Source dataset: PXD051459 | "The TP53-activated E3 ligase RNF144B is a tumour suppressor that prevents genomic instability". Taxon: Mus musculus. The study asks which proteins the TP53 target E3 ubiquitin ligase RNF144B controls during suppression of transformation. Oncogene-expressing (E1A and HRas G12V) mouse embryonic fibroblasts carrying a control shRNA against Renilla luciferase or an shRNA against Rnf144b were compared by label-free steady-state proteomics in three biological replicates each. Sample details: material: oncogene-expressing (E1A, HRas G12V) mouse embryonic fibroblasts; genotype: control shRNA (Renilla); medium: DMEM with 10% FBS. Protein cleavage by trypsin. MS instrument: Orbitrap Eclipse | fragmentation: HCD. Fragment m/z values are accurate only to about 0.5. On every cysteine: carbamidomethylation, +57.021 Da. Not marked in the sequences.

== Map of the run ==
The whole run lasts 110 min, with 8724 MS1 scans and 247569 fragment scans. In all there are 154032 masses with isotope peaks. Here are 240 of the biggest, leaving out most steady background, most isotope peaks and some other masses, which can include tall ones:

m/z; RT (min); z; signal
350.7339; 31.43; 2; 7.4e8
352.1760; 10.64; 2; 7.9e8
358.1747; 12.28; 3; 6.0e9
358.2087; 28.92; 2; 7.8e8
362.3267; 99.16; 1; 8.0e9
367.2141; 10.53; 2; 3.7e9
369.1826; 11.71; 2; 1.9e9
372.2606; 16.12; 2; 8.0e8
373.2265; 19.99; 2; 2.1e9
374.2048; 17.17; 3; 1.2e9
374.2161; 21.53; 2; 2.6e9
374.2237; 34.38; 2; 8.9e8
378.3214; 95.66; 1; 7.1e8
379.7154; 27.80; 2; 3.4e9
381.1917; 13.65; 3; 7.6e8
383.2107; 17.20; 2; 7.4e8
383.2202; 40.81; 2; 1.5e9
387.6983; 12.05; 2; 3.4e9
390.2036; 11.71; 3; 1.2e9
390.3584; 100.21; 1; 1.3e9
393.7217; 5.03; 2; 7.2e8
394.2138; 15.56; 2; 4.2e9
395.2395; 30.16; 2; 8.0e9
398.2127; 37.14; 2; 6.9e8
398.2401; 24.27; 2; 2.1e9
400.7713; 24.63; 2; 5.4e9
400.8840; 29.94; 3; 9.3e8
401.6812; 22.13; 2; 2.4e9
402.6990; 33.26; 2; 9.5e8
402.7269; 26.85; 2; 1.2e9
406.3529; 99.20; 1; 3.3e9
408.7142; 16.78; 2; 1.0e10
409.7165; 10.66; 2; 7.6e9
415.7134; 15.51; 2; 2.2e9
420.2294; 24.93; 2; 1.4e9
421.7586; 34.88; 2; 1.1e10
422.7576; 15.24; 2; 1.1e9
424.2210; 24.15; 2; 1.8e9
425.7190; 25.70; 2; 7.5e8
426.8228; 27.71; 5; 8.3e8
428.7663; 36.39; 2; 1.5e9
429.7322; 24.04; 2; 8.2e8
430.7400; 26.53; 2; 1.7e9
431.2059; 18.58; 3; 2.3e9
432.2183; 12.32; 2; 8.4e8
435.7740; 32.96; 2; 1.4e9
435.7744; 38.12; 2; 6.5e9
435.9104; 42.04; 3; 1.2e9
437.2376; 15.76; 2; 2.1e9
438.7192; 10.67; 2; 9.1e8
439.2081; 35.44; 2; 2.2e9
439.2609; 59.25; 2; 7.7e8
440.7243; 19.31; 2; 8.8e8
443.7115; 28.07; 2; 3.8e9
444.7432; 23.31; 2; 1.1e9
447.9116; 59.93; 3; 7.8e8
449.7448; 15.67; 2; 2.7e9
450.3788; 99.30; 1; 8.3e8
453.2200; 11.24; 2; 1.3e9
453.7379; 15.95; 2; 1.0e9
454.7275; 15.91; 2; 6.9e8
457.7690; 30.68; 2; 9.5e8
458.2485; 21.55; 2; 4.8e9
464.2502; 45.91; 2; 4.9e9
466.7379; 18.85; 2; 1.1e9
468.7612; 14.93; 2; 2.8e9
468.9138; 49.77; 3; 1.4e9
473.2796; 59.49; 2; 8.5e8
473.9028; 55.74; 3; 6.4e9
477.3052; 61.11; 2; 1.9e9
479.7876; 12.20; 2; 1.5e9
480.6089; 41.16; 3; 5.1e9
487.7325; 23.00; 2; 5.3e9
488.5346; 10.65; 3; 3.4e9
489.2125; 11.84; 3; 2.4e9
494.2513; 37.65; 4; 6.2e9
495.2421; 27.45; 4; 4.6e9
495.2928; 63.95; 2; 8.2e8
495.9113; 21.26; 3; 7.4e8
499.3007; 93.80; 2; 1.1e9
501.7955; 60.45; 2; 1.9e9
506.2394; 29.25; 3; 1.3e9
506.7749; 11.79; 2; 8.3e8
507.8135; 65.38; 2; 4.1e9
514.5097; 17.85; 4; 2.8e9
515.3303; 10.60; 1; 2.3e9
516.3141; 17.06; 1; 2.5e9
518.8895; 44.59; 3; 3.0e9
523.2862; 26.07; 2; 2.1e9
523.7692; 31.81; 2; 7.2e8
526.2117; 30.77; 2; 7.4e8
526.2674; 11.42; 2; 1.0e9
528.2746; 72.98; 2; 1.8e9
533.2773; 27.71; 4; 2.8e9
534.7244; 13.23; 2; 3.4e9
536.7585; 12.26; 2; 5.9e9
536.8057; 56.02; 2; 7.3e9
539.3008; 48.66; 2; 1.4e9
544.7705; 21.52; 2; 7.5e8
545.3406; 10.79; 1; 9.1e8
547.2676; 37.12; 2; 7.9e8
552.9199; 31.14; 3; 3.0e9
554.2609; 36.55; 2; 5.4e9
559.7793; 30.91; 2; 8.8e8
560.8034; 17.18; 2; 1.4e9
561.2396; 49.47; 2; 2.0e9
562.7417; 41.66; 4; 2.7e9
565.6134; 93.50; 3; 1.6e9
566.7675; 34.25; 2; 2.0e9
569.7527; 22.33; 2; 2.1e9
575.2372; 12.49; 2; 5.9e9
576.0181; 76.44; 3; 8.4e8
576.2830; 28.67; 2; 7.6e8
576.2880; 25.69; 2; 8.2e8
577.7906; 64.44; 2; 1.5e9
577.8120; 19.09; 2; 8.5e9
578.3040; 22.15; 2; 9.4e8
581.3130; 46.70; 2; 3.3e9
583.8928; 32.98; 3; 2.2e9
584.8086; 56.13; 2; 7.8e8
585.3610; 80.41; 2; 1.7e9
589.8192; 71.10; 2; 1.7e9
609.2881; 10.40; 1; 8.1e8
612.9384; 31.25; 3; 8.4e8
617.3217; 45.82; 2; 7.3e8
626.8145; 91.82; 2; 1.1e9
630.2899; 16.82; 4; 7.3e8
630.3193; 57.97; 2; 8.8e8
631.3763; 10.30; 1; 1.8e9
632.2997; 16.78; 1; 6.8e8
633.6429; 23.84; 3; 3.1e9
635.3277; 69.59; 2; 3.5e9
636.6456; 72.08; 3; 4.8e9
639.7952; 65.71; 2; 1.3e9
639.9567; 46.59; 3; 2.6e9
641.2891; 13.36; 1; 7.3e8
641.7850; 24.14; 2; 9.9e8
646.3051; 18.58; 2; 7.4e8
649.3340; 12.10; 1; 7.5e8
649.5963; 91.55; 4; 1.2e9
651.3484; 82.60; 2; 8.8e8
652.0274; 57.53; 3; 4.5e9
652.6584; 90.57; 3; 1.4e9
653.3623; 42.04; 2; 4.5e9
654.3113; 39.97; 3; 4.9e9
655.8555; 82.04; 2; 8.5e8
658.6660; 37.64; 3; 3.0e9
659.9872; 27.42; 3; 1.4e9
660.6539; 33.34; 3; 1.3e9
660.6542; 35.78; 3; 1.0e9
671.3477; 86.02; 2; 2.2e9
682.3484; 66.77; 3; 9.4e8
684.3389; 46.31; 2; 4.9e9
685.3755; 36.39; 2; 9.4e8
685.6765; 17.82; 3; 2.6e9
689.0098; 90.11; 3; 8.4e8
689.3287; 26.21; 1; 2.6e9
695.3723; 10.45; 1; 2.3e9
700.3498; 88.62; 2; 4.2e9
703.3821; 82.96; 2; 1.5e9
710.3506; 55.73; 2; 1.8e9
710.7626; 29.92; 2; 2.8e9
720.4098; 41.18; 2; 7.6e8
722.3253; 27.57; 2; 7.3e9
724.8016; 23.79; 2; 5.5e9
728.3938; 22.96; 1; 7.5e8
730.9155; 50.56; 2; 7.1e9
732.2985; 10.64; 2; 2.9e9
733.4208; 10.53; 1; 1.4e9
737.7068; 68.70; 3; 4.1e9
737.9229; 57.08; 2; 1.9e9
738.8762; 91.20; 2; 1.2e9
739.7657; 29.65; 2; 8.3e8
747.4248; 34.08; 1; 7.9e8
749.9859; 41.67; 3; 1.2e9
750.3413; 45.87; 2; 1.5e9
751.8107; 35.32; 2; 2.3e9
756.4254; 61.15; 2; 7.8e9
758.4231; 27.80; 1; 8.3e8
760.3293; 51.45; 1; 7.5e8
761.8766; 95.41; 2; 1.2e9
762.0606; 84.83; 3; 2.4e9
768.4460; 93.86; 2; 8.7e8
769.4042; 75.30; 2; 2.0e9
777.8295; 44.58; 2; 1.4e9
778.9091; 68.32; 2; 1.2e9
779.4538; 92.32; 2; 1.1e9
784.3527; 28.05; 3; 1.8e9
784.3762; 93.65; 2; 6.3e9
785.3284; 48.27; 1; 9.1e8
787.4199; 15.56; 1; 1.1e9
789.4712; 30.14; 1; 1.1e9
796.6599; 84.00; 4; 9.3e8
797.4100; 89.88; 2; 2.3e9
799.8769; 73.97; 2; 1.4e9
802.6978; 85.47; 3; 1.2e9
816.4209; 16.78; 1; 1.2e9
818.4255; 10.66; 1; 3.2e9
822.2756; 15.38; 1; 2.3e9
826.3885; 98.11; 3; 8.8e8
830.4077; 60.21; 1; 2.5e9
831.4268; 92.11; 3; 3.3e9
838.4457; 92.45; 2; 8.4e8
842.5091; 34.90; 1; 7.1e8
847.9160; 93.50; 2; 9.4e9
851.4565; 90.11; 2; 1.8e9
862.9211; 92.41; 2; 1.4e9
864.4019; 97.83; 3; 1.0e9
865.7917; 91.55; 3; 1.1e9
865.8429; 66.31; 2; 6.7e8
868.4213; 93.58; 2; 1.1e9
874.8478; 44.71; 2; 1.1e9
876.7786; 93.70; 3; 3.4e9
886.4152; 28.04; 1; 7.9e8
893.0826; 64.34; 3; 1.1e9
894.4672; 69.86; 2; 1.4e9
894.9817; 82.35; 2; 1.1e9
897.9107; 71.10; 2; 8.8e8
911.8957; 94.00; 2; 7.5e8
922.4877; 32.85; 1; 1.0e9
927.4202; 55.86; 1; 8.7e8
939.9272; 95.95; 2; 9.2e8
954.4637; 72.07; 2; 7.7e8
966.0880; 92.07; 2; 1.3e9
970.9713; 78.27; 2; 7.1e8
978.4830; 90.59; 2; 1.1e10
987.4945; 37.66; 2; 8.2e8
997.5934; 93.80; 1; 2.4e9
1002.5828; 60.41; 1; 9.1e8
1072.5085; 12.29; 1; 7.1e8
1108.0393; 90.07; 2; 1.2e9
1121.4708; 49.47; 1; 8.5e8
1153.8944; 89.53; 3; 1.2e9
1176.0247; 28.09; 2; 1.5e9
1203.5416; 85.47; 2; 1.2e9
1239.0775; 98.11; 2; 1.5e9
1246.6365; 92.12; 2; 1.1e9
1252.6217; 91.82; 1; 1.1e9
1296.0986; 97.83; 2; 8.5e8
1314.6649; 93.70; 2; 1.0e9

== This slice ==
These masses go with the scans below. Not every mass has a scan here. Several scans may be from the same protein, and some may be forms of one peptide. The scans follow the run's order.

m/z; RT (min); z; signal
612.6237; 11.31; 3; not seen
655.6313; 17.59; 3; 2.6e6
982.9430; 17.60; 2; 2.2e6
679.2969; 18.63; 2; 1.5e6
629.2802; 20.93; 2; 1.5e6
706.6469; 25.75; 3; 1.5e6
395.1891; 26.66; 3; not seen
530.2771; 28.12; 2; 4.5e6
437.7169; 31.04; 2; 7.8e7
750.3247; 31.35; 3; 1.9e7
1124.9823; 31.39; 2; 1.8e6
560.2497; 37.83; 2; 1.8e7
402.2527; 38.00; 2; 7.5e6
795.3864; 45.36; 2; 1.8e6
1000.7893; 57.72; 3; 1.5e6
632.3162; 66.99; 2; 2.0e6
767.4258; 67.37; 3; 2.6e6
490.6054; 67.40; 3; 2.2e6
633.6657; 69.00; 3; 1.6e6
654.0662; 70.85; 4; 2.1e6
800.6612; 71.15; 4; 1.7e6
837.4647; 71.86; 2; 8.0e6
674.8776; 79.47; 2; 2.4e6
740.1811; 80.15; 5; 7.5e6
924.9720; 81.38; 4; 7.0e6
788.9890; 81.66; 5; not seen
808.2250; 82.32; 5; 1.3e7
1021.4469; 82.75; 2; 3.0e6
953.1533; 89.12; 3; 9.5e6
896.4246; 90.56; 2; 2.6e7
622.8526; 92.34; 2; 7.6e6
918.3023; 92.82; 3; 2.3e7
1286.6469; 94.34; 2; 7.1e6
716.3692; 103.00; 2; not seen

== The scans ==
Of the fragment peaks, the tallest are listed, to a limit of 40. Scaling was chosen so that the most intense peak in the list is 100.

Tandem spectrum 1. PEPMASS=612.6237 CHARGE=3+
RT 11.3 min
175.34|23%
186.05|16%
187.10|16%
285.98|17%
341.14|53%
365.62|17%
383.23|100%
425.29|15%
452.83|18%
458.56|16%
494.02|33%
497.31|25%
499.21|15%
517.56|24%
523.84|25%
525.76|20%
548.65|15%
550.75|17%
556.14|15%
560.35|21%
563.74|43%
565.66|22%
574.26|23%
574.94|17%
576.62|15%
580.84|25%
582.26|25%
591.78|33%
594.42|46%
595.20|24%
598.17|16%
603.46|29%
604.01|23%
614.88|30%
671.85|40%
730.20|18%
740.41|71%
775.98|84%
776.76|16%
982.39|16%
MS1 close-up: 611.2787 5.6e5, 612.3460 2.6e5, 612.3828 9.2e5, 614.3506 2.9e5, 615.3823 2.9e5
Top candidate: DAVAHCHEADRNTALR - 99%
Identified fragments: y13(2+) (775.98), y12(2+) (740.41), y3-H2O (341.14), y11(2+) (671.85), y10(2+) (591.78), b5 or y12(3+) (494.02), y5 (574.26), y6 or b13-H2O(2+) (730.20), y6(2+) (365.62), y14(3+) (550.75), b3 (285.98), y8(2+) (458.56), y5-H2O (556.14)

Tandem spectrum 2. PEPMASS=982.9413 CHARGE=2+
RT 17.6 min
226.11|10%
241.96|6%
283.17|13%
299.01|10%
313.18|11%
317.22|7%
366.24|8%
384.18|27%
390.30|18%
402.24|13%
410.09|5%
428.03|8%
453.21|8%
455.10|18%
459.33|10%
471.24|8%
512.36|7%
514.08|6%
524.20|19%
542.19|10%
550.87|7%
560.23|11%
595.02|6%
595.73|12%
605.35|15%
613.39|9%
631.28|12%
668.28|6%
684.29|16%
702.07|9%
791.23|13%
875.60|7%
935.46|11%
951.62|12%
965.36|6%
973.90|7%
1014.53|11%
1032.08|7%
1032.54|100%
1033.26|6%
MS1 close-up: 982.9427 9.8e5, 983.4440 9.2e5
Top candidate: SAATAASAASGSPGSGEGSAGGEK - 90%
Identified fragments: y12 (1032.54), b5-H2O (384.18), y4 (390.30), b6-H2O (455.10), b9-H2O (684.29), y7 (605.35), y9 (791.23), b5 (402.24), b8 (631.28), b4-H2O (313.18), y11 (935.46), b7 (560.23), y12-H2O (1014.53), b7-H2O (542.19), b8-H2O (613.39), parent-H2O(2+) (973.90)

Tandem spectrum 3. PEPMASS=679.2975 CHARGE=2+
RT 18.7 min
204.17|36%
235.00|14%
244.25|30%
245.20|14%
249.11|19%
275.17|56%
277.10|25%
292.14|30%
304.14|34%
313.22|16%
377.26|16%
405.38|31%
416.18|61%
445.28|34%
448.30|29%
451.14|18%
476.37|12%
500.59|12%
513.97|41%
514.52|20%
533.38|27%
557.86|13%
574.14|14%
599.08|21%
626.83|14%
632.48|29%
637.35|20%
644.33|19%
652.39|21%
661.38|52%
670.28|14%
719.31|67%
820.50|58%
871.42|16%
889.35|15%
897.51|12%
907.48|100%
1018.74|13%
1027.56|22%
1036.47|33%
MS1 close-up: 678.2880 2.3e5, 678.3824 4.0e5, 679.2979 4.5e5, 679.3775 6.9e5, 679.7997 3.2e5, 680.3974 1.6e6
Top candidate: SSFESTSSEPSGR - 99%
Identified fragments: y9 (907.48), y7 (719.31), y4 (416.18), y8 (820.50), b3-H2O (304.14), y10 (1036.47), y6 (632.48), b4 (451.14), y9-H2O (889.35), parent-H2O(2+) (670.28)

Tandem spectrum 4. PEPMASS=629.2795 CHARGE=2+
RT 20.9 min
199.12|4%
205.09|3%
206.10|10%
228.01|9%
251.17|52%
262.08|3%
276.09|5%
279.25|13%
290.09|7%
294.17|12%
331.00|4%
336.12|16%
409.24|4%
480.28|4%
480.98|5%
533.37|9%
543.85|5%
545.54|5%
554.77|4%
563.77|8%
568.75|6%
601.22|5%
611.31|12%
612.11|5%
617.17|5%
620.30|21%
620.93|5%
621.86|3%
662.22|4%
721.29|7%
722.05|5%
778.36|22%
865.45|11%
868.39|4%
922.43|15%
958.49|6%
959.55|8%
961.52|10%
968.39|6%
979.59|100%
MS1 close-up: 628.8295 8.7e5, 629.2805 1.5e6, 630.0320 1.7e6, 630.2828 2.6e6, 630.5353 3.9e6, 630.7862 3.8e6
Top candidate: MFGGSGTSSRPSS - 99%
Identified fragments: y11 (979.59), a2 (251.17), y8 (778.36), b3 (336.12), y10 (922.43), b2 (279.25), y9 (865.45), y11-H2O (961.52), y5 or b11(2+) (533.37), y12(2+) (563.77), y7 (721.29), y3 (290.09), b10 (968.39), y12-H2O(2+) (554.77), b5 (480.28), b2-NH3 (262.08)

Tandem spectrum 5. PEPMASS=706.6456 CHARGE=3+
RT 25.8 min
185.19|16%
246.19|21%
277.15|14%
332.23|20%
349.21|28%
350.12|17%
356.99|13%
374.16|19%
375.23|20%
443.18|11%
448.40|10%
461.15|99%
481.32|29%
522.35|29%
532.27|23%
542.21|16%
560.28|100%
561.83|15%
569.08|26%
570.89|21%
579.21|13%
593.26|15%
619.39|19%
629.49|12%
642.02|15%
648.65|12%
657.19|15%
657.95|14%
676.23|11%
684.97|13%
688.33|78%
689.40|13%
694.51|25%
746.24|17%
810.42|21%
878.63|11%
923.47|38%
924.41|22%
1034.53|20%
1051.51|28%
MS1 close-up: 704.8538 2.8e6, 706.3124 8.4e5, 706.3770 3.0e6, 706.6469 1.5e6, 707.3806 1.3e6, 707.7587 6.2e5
Top candidate: EPHAETVNTSQNDDMVSSR as its M+1 isotope - 90%
Identified fragments: y8 (923.47), b9-H2O(2+) (481.32), y9 (1051.51), y3 (349.21), y6 (694.51), y8 isotope (924.41), y3-NH3 (332.23), y5 (579.21), b8 (878.63), y4 (448.40)

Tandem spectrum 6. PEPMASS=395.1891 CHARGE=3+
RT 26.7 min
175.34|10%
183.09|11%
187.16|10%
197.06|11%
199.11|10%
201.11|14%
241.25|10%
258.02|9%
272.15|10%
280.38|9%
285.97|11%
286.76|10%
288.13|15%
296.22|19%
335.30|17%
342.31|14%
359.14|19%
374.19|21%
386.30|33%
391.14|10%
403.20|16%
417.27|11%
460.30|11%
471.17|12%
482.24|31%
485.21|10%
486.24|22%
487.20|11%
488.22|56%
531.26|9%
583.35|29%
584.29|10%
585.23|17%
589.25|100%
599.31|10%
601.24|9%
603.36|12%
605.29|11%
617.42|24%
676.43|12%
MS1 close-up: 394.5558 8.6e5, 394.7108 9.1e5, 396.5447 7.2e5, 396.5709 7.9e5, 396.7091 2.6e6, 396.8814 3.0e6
Top candidate: RSDELTFCR - 99%
Identified fragments: b4 (488.22), y3 (482.24), y4 or b5-H2O (583.35), b3 (359.14), y2 (335.30), b5 (601.24)

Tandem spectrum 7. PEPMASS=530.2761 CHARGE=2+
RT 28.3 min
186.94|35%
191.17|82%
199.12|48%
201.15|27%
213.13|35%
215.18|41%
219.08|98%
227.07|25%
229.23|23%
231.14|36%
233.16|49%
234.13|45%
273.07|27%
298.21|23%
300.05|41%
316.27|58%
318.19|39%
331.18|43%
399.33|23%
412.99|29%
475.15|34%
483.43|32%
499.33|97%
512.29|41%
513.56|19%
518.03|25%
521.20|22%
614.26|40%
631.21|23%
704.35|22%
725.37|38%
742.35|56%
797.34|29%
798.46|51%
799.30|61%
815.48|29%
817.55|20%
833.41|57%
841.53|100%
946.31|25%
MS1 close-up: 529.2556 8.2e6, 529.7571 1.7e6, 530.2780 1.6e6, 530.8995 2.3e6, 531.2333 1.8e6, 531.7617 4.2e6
Top candidate: AFVQDPAPSK - 99%
Identified fragments: y8 (841.53), b2 (219.08), y5 (499.33), a2 (191.17), y7 (742.35), y2 (234.13), y3 (331.18), y6 (614.26), b3 (318.19), b2-H2O (201.15), parent-H2O(2+) (521.20)

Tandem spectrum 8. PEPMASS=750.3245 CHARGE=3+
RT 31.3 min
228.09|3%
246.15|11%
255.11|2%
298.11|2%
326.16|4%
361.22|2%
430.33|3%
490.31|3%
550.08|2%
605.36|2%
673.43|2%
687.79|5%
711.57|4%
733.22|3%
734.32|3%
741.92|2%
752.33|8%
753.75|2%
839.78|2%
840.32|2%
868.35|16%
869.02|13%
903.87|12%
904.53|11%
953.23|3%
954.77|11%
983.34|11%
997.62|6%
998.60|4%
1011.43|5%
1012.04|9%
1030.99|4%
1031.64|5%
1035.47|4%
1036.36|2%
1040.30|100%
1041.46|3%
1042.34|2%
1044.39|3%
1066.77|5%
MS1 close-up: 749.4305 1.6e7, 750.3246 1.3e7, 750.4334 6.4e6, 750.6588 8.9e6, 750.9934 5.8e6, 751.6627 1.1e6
Top candidate: VAGGGTAGGDRWEGEDEDEDVK - 99%
Identified fragments: y20(2+) (1040.30), y15(2+) (868.35), y16(2+) (903.87), y18(2+) (983.34), y2 (246.15), y17(2+) (954.77), y19(2+) (1011.43), y20-H2O(2+) (1030.99), y9 (1035.47), y4 (490.31), y12(2+) (753.75), y3 (361.22), y9 isotope (1036.36), y5 (605.36)

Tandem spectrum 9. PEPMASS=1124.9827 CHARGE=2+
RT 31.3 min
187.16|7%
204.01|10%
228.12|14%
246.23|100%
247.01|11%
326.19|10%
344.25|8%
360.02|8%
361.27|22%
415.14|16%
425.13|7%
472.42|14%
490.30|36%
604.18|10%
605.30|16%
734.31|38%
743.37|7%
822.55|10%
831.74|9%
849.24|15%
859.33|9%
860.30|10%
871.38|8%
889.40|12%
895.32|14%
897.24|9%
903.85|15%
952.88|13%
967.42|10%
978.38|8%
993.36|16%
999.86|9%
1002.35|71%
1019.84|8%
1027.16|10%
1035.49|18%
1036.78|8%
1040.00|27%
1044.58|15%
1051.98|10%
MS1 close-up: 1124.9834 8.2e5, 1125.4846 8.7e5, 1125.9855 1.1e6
Same neutral mass as scan 8, in a different charge state and at about the same time. Shared peaks include scan 8's y2, y3, y4, y5, y9, y16(2+) and y20(2+).
Top candidate: VAGGGTAGGDRWEGEDEDEDVK - 99%
Identified fragments: y2 (246.23), b20(2+) or y19-H2O(2+) (1002.35), y6 (734.31), y4 (490.30), y20(2+) (1040.00), y3 (361.27), y9 (1035.49), y5 (605.30), y16(2+) (903.85), y7 (849.24), b3 (228.12), b21(2+) (1051.98), y8 (978.38), y3-NH3 (344.25), b6-H2O (425.13), b10 (743.37)

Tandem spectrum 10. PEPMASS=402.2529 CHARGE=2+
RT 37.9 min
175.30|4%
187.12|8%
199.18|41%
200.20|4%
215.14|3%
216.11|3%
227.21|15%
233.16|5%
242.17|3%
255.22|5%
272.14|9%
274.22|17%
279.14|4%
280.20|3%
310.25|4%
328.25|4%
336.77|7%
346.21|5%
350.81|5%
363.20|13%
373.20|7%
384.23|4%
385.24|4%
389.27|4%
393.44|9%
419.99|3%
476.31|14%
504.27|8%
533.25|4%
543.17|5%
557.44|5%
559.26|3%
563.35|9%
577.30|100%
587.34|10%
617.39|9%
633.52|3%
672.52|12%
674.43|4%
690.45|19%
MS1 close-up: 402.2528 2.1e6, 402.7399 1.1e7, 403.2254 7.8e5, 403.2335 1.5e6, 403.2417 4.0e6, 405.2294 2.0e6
Top candidate: LLTLSTR - 95%
Identified fragments: y5 (577.30), a2 (199.18), y6 (690.45), b2 (227.21), y4 (476.31), y3 (363.20), y6-H2O (672.52), parent-H2O(2+) (393.44), b3 (328.25), b3-H2O (310.25), y5-H2O (559.26)

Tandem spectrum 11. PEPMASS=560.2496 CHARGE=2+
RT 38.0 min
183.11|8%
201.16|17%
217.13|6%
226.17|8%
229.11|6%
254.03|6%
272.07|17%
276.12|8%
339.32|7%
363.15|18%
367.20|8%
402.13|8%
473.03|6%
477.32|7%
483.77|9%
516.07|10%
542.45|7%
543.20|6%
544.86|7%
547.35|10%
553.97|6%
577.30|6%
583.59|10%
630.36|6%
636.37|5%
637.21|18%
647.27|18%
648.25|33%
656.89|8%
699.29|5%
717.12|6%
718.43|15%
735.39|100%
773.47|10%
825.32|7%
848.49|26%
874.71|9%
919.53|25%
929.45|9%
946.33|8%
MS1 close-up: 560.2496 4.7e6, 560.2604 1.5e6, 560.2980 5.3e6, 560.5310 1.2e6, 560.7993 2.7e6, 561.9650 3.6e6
Top candidate: (-17.03)-QCIVECTAR - 90%
Identified fragments: y6 (735.39), y7 (848.49), b2 (272.07), y6-NH3 (718.43), b6 (773.47), b3-H2O (367.20), b2-H2O (254.03), y2-NH3 (229.11), y5 (636.37)

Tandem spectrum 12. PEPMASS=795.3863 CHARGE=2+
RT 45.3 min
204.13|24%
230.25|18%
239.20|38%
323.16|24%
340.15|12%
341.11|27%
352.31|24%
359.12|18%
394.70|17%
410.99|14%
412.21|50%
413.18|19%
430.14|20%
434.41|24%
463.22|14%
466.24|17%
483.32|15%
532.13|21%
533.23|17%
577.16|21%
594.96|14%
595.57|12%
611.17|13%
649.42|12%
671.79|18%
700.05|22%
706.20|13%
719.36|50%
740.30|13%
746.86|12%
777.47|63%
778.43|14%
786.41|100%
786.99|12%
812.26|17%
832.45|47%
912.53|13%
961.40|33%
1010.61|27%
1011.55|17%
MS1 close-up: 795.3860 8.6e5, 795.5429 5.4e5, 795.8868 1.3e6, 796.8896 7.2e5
Top candidate: QTQAAEELGEVTEGK - 99%
Identified fragments: parent-H2O(2+) (786.41), y7 (719.36), b4-NH3 (412.21), y8 (832.45), y9 (961.40), b3-NH3 (341.11), y2 (204.13), y4 (434.41), b4-NH3 isotope (413.18), b2 (230.25), b5-NH3 (483.32), b6-H2O (611.17), b7-H2O (740.30), b3-H2O (340.15)

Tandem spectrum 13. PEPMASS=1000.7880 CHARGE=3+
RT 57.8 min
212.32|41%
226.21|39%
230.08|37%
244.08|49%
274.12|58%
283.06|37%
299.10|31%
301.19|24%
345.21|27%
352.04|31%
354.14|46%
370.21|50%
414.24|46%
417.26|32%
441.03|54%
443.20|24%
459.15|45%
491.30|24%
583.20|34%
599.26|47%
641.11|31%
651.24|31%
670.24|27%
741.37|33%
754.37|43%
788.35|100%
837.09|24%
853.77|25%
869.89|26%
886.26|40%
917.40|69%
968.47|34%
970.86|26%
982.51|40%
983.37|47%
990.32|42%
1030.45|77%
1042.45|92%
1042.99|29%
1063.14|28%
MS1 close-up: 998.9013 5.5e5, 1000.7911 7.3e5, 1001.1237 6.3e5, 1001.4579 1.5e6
Top candidate: ASSAAAASAAASSPAGGGGEAQELLEHCGVCR - 60%
Identified fragments: y6 (788.35), y20(2+) or b25(2+) (1042.45), y8 (1030.45), y7 or b12 (917.40), b5-H2O (370.21), b8-H2O (599.26), b6 or y7(2+) (459.15), y16(2+) (886.26), b10-H2O (741.37), b4-H2O (299.10), y5 (651.24), b9-H2O (670.24), y4 (491.30)

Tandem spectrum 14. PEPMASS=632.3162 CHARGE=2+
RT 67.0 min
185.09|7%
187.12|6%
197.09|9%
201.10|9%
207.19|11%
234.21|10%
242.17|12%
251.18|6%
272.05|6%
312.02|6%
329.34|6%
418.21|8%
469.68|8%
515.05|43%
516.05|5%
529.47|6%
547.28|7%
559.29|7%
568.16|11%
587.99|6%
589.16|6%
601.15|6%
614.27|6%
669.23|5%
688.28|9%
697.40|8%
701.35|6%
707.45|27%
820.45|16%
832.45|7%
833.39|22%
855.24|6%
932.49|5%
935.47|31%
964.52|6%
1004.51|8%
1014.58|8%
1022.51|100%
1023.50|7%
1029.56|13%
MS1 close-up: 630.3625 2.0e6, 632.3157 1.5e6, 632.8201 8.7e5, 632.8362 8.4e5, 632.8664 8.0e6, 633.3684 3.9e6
Top candidate: GAISDLCEALSK - 99%
Identified fragments: y9 (1022.51), y8 (935.47), y6 (707.45), y7 (820.45), b3 (242.17), y10(2+) (568.16), y2 (234.21), y9-H2O (1004.51), y4 (418.21), y9 isotope (1023.50), y5 (547.28)

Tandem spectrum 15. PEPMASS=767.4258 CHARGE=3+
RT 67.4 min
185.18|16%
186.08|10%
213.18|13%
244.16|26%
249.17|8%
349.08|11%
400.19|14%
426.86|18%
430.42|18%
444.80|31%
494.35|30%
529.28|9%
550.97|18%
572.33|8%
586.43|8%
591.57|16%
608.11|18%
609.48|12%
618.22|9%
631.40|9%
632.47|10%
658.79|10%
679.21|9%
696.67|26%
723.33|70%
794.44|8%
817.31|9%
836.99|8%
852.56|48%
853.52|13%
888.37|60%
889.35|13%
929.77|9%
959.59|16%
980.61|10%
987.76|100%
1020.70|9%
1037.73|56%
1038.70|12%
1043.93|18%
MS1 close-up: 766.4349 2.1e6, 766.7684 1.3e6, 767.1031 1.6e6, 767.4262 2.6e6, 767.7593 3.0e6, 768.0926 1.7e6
Top candidate: SRPSSASSGAVLYGQPLLVSVPK - 99%
Identified fragments: b11 (987.76), b10 (888.37), y10 (1037.73), y8 (852.56), b10(2+) (444.80), b11(2+) (494.35), y2 or b2 (244.16), b12(2+) (550.97), y4 (430.42), y8(2+) (426.86), a4 or b9-H2O(2+) (400.19), b10 isotope (889.35), y8 isotope (853.52), y10 isotope (1038.70), b13(2+) (632.47), y9 or y20(2+) (980.61), y5 (529.28), b9 (817.31), b6 (586.43), b5-H2O(2+) (249.17)

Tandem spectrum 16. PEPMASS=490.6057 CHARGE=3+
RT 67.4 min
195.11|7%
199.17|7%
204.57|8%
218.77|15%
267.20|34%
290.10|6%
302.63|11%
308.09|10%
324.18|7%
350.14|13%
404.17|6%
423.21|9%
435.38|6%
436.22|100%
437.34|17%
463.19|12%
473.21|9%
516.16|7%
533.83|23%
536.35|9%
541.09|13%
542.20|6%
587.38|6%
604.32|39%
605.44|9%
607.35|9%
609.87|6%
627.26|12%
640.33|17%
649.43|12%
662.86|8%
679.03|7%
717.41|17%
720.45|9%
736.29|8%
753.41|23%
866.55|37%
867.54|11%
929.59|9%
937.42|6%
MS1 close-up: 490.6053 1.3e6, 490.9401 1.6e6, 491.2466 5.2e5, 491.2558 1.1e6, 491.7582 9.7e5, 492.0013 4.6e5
Top candidate: HGLQPALLVHWAQ - 99%
Identified fragments: b4 (436.22), b6 (604.32), y7 (866.55), b5(2+) (267.20), y6 (753.41), b10(2+) (533.83), y5 (640.33), b7 (717.41), b4 isotope (437.34), b4(2+) (218.77), b11(2+) (627.26), b6(2+) (302.63), y7 isotope (867.54), b3 (308.09), b6 isotope (605.44), b9 (929.59), b12(2+) (662.86), y6-NH3 (736.29), b2 (195.11), y3 (404.17), y8 (937.42), b3-H2O (290.10), b6-NH3 (587.38)

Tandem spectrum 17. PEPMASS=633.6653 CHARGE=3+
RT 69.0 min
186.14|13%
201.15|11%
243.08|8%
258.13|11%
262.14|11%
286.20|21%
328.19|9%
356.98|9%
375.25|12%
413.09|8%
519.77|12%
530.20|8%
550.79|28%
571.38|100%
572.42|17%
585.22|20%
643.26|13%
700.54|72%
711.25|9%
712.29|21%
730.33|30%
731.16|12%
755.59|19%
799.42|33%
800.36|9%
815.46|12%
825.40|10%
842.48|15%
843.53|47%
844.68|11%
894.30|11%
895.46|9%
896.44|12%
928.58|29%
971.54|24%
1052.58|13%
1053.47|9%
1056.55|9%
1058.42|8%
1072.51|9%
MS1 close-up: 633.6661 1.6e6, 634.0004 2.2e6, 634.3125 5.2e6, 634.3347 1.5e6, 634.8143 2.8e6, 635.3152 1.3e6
Top candidate: DREEISLQEVEPVISR - 99%
Identified fragments: y5 (571.38), y6 (700.54), b7 (843.53), y7 (799.42), b6 (730.33), y8 (928.58), b9(2+) (550.79), b8 (971.54), b6-H2O (712.29), y5(2+) (286.20), y10(2+) (585.22), y5 isotope (572.42), b5 (643.26), b6 isotope (731.16), y9-H2O(2+) (519.77), y3 (375.25), a7 (815.46), y2 (262.14), b3(2+) (201.15), b7 isotope (844.68), b7-H2O (825.40), y9 (1056.55), y7 isotope (800.36), b4 (530.20)

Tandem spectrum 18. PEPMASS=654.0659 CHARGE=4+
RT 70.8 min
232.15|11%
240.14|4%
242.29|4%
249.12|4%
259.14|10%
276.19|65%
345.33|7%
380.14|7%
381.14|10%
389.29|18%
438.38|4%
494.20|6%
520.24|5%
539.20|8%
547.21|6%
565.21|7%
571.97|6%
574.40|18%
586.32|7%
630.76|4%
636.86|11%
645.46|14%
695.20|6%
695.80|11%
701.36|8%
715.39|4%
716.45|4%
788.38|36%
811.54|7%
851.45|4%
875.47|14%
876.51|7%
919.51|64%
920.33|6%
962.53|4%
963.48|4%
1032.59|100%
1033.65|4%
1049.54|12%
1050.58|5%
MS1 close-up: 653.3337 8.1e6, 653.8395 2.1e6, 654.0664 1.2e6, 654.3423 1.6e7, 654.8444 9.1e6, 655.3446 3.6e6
Top candidate: DRPSAAHIVEALELDGQCCGLSSK - 60%
Identified fragments: a9 (919.51), b11(2+) (574.40), b13(2+) (695.80), b10(2+) (539.20), y7 (811.54), b12(2+) (630.76)

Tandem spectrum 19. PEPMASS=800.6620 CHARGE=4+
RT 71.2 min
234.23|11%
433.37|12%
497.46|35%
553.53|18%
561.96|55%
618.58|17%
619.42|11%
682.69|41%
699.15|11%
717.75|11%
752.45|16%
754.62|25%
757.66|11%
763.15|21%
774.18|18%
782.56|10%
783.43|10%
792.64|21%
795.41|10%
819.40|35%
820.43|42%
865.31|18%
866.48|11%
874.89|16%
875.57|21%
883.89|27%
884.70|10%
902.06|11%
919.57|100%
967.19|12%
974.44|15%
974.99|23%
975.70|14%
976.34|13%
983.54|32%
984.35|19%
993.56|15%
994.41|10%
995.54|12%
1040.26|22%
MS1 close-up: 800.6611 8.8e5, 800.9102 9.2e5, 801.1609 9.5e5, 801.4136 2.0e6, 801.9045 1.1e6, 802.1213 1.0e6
Top candidate: KLHDEEIQELQAQIQEQHVQIDVDVSK - 99%
Identified fragments: b9(2+) (561.96), b11(2+) (682.69), b8(2+) (497.46), y14(2+) (819.40), y15(2+) (883.89), y13(2+) (763.15), b7 (865.31), b10(2+) (618.58), b6 (752.45), b8 (993.56), b7(2+) (433.37), b16(2+) (967.19), b7 isotope (866.48), y12(2+) (699.15), y2 (234.23), b8 isotope (994.41)

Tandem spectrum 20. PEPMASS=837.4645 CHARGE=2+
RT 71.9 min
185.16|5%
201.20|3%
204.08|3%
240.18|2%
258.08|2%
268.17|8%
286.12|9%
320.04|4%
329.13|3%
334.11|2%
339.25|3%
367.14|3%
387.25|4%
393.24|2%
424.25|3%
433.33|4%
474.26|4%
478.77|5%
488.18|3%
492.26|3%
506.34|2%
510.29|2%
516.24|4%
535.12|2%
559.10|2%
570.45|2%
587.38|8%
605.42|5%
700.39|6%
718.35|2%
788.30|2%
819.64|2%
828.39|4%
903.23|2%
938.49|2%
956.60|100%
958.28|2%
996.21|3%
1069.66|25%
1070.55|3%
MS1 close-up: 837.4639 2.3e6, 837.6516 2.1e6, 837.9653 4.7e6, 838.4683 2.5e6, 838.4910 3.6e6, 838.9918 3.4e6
Top candidate: IATVGYLPTQQDVLR - 90%
Identified fragments: y8 (956.60), y9 (1069.66), b3 (286.12), b6-H2O (587.38), b3-H2O (268.17), b7-H2O (700.39), b2 (185.16), b6 (605.42), y8(2+) (478.77), y3 (387.25), b5-H2O (424.25), y9 isotope (1070.55), y8-H2O (938.49), b7 (718.35)

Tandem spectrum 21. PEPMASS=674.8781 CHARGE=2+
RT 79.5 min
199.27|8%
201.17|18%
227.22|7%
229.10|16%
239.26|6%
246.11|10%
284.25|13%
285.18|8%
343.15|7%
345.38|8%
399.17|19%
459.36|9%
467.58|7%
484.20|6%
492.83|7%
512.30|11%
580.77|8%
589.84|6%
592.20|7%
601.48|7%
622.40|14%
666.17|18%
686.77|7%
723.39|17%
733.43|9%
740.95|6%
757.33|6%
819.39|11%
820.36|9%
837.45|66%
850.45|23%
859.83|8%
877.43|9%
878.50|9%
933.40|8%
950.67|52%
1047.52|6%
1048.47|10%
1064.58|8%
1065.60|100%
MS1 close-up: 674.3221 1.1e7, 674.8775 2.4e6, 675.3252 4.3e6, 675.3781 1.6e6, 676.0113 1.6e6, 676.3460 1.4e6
Top candidate: GILDLNTYNVVK - 99%
Identified fragments: y9 (1065.60), y7 (837.45), y8 (950.67), b4 (399.17), parent-H2O(2+) (666.17), y6 (723.39), y2-NH3 (229.10), y5 (622.40), b3 (284.25), b5 (512.30), y7-H2O (819.39), y2 (246.11), y9-NH3 (1048.47), y4 (459.36), y3 (345.38), a5 (484.20), y9-H2O (1047.52), y10(2+) (589.84)

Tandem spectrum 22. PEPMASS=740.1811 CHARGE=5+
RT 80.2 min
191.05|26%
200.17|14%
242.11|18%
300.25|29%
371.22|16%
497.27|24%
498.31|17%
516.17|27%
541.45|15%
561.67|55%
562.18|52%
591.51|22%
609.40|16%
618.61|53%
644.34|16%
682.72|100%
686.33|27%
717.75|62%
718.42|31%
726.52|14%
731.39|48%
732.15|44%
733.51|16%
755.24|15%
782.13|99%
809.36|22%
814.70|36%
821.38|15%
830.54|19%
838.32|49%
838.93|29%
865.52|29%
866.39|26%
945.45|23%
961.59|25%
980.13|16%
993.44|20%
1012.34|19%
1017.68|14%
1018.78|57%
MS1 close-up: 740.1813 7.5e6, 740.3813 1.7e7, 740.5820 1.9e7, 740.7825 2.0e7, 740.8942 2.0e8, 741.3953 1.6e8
Relative to scan 19, the neutral mass is about 497.25 Da heavier. The peaks in common include scan 19's b7, b8, b8(2+), b9(2+), b10(2+) and b11(2+). Shifted by that mass: scan 19's y2 to 731.39 (y7 here).
Top candidate: KLHDEEIQELQAQIQEQHVQIDVDVSKPDLTA - 99%
Identified fragments: b11(2+) (682.72), b13(2+) (782.13), b12(2+) (717.75), b26(3+) (1018.78), b9(2+) (561.67), b10(2+) (618.61), b14(2+) (838.32), y7 (731.39), b7 (865.52), y5 (516.17), y2 (191.05), b8(2+) (497.27), y9 (945.45), b20(3+) (809.36), b8 (993.44), y8 (830.54), b2 (242.11), y6 (644.34), b18(3+) (733.51), y20(3+) (755.24)

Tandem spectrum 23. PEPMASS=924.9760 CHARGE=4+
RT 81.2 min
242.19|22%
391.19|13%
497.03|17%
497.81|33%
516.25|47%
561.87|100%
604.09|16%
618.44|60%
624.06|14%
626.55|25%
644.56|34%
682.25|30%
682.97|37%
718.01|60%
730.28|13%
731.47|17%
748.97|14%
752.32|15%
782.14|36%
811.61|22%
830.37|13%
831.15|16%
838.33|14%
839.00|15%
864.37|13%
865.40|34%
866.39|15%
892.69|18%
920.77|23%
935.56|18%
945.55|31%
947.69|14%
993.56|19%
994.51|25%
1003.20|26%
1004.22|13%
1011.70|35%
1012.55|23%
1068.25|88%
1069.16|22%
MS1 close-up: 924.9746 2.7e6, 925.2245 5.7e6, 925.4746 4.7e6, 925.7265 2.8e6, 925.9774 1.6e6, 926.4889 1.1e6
Same neutral mass as scan 22, in a different charge state. Shared peaks include scan 22's b10(2+), b12(2+), b13(2+), y5, y6, y7, y8 and y9.
Top candidate: KLHDEEIQELQAQIQEQHVQIDVDVSKPDLTA - 99%
Identified fragments: b9(2+) (561.87), y19(2+) (1068.25), b12(2+) (718.01), b10(2+) (618.44), y5 (516.25), b13(2+) (782.14), y18(2+) (1011.70), b7 (865.40), y6 (644.56), y9 (945.55), parent-H2O(4+) (920.77), b2 (242.19), b8 (993.56), y7 (731.47), b7 isotope (866.39), b6 (752.32), y17(2+) (947.69), y8 (830.37)

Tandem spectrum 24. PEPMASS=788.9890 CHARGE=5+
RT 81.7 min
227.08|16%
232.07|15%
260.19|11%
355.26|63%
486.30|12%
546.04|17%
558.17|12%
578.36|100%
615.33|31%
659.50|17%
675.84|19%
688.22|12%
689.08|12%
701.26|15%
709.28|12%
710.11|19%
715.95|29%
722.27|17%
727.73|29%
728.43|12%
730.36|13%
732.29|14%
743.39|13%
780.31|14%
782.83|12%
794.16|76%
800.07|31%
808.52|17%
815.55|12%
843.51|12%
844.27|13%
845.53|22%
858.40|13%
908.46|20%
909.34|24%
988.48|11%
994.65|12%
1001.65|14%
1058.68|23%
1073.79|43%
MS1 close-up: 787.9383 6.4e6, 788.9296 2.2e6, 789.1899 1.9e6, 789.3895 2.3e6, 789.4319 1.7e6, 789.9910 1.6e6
Top candidate: LFCHEPCRPLHQLATDSTFSMEQPGGTLDLTLIR - 90%
Identified fragments: y11(2+) (578.36), b18-H2O(2+) (1073.79), y5 (615.33), b20(3+) (800.07), y10 (1058.68), b18(3+) (722.27), y9 (1001.65), y6 (730.36), y7 (843.51), b4 (558.17), b16(2+) (988.48)

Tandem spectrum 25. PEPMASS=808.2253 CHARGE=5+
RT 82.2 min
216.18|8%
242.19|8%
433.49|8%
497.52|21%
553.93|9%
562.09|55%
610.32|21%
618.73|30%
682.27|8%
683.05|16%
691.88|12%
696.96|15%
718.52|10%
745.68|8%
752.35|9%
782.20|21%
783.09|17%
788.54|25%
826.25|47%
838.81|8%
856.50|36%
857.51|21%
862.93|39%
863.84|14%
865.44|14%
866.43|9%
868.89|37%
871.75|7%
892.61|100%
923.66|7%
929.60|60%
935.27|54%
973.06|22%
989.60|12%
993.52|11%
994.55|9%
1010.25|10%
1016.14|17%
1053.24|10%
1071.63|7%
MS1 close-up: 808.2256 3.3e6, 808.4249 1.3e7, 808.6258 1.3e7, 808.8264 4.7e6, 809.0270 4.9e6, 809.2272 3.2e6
Compared with scan 23, the neutral mass is about 340.22 Da heavier. Recurring here: that scan's b2, b6, b7, b8, b9(2+) and b10(2+). Moved by the same mass: scan 23's y5 to 856.50 (y8 here), y7 to 1071.63 (y10 here).
Top candidate: KLHDEEIQELQAQIQEQHVQIDVDVSKPDLTAALR - 90%
Identified fragments: y24(3+) (892.61), b9(2+) (562.09), y25(3+) (935.27), y22(3+) (826.25), y23(3+) (868.89), y8 (856.50), b10(2+) (618.73), y8 isotope (857.51), b13(2+) or y21-H2O(3+) (782.20), b8(2+) (497.52), b7 (865.44), b8 (993.52), y19(2+) (1053.24), b6 (752.35), b7 isotope (866.43), b2 (242.19), b14(2+) (838.81), y20(3+) (745.68), b7(2+) (433.49), y10 (1071.63)

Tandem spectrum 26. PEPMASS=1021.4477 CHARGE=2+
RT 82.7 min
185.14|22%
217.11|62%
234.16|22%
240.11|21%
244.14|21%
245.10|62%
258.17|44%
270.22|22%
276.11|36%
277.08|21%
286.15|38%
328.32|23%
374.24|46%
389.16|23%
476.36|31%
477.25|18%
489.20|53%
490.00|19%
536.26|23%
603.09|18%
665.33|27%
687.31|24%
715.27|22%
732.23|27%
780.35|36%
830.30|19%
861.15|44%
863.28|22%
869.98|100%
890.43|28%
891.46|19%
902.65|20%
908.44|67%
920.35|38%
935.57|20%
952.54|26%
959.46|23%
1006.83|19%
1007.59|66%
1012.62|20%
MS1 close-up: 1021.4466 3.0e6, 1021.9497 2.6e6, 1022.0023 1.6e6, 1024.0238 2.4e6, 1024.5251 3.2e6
Top candidate: DSTPFEDNEVQDEFLEK - 99%
Identified fragments: y14(2+) (869.98), y7 (908.44), y8 (1007.59), y2-H2O (258.17), y15(2+) (920.35), b3-H2O (286.15), y6 (780.35), y2 or a3 (276.11), y7-H2O (890.43), y5 (665.33), y4 (536.26), y3 (389.16), b2-H2O (185.14), parent-H2O(2+) (1012.62), y7-H2O isotope (891.46)

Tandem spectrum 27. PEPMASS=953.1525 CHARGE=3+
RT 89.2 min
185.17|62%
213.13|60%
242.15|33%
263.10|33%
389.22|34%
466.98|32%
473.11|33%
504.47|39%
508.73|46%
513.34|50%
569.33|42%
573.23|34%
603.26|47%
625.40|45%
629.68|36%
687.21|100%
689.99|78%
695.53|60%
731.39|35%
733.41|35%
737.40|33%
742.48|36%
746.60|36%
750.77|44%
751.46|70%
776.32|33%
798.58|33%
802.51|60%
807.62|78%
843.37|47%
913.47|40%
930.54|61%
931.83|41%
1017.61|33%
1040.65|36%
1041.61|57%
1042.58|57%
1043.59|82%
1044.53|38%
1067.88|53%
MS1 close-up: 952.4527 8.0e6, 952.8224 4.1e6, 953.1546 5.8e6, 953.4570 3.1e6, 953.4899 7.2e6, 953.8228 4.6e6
Top candidate: RKLDGETTDLQ(+0.98)DQIAELQAQVDELK - 65%; else RKLDGETTDLQDQ(+0.98)IAELQAQVDELK - 15%
Too few site-determining ions to place the modification firmly.
Identified fragments, assuming the first: y9 (1043.59), b13(2+) (751.46), y8 (930.54), y7 (802.51), b4 (513.34), b15(2+) (843.37), y5 (603.26), y9 isotope (1044.53), y6 (731.39), y3 (389.22)

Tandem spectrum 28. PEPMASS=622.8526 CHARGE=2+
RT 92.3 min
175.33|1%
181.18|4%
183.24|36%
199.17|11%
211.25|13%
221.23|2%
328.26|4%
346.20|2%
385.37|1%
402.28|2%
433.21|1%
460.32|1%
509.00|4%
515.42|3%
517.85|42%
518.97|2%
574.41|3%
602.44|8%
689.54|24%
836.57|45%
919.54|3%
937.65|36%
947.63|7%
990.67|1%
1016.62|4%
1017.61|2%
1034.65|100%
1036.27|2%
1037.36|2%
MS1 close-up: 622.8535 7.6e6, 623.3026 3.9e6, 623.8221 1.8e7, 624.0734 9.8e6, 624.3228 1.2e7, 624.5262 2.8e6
Top candidate: PLPTFSSLNLR - 99%
Identified fragments: y9 (1034.65), y7 (836.57), y9(2+) (517.85), y8 (937.65), a2 (183.24), y6 (689.54), b2 (211.25), y5 (602.44), y9-H2O (1016.62), y9-H2O(2+) (509.00), y4 (515.42), y10(2+) (574.41), y8-H2O (919.54), y3 (402.28)

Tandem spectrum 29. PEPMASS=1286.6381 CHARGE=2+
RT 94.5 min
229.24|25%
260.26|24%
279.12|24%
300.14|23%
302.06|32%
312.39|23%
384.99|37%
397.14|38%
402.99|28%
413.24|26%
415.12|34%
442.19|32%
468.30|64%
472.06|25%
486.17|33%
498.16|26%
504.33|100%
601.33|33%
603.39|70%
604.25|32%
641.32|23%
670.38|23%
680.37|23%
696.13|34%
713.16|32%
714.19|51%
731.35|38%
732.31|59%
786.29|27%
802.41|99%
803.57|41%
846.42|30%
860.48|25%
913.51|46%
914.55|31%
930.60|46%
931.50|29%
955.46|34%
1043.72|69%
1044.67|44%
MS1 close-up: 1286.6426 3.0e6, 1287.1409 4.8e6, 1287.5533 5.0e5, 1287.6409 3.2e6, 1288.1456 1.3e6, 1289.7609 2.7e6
Top candidate: LDGETTDLQDQIAELQAQVDELK - 90%
Identified fragments: y4 (504.33), y7 (802.41), y5 (603.39), y9 (1043.72), b7 (732.31), y8 (930.60), y9 isotope (1044.67), y7 isotope (803.57), b4-H2O (397.14), y6 (731.35), b4 (415.12), b9-H2O (955.46), y5 isotope (604.25), y8 isotope (931.50), b5-H2O (498.16), b2 (229.24), y2 (260.26)

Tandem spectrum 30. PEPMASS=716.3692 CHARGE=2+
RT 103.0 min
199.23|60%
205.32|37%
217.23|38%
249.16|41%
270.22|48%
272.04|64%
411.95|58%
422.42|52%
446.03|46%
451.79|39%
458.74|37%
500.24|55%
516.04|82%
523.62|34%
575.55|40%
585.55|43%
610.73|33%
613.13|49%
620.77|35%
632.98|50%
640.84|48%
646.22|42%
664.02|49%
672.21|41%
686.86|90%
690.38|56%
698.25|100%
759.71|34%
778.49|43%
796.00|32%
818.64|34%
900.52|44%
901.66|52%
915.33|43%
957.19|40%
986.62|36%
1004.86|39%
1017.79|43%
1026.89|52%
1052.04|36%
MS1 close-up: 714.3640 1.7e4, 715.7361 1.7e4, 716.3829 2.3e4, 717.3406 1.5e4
Top candidate: not identified

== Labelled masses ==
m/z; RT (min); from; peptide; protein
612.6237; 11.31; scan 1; DAVAHCHEADRNTALR; Ranbp2
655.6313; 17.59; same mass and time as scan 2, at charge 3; SAATAASAASGSPGSGEGSAGGEK; Trim28
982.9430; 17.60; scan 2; SAATAASAASGSPGSGEGSAGGEK; Trim28
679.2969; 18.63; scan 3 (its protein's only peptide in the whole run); SSFESTSSEPSGR; Mgmt (rests on one peptide)
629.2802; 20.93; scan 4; MFGGSGTSSRPSS; Vim
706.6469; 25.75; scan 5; EPHAETVNTSQNDDMVSSR as its M+1 isotope; Ahctf1
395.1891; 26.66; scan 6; RSDELTFCR; Plcg2
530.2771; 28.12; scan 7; AFVQDPAPSK; Tor2a
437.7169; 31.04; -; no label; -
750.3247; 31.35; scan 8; VAGGGTAGGDRWEGEDEDEDVK; Eif3j1 (or a close relative)
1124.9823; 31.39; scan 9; VAGGGTAGGDRWEGEDEDEDVK; Eif3j1 (or a close relative)
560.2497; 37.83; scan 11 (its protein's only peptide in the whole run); (-17.03)-QCIVECTAR; Lyrm1 (rests on one peptide)
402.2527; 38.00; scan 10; LLTLSTR; Ranbp2
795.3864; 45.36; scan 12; QTQAAEELGEVTEGK; Apobr
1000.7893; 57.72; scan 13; ASSAAAASAAASSPAGGGGEAQELLEHCGVCR (uncertain); Trim28, if the peptide is right
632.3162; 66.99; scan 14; GAISDLCEALSK; Usp4
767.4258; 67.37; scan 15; SRPSSASSGAVLYGQPLLVSVPK; Usp4
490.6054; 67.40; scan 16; HGLQPALLVHWAQ; Ranbp2
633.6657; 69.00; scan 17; DREEISLQEVEPVISR; Tor2a
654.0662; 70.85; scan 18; DRPSAAHIVEALELDGQCCGLSSK (uncertain); Pbk, if the peptide is right
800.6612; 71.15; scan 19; KLHDEEIQELQAQIQEQHVQIDVDVSK; Vim
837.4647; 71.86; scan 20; IATVGYLPTQQDVLR; Gna11
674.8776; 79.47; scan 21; GILDLNTYNVVK; Plcg2
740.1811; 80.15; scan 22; KLHDEEIQELQAQIQEQHVQIDVDVSKPDLTA; Vim
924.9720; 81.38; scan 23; KLHDEEIQELQAQIQEQHVQIDVDVSKPDLTA; Vim
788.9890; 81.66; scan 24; LFCHEPCRPLHQLATDSTFSMEQPGGTLDLTLIR; Trim28
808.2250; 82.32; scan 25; KLHDEEIQELQAQIQEQHVQIDVDVSKPDLTAALR; Vim
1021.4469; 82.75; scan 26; DSTPFEDNEVQDEFLEK; Baz1b
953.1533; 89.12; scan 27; RKLDGETTDLQ(+0.98)DQIAELQAQVDELK (site uncertain); Myh10
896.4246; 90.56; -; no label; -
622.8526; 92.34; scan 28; PLPTFSSLNLR; Vim
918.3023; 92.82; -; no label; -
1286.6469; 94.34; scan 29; LDGETTDLQDQIAELQAQVDELK; Myh10
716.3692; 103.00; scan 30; no label; -

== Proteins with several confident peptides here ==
- Scans 1, 10 and 16: 3 peptides of E3 SUMO-protein ligase RanBP2 (Ranbp2, Q9ERU9). These scans cover residues 183-198, 244-250 and 568-580 of its 3053 residues.
- Scans 2 and 24: 2 peptides of Transcription intermediary factor 1-beta (Trim28, Q62318). These scans cover residues 12-35 and 711-744 of its 834 residues. Scan 13 may belong here too.
- Scans 4, 19, 22, 23, 25 and 28: 5 peptides of Vimentin (Vim, P20152). These scans cover residues 14-26, 236-270 and 414-424 of its 466 residues.
- Scans 6 and 21: 2 peptides of 1-phosphatidylinositol 4,5-bisphosphate phosphodiesterase gamma-2 (Plcg2, Q8CIH5). These scans cover residues 784-792 and 851-862 of its 1265 residues.
- Scans 7 and 17: 2 peptides of Torsin-2A (Tor2a, Q8R1J9). These scans cover residues 76-85 and 218-233 of its 321 residues.
- Scans 14 and 15: 2 peptides of Ubiquitin carboxyl-terminal hydrolase 4 (Usp4, P35123). These scans cover residues 513-524 and 589-611 of its 962 residues.
- Scans 27 and 29: 2 peptides of Myosin-10 (Myh10, Q61879). These scans cover residues 1058-1082 of its 1976 residues.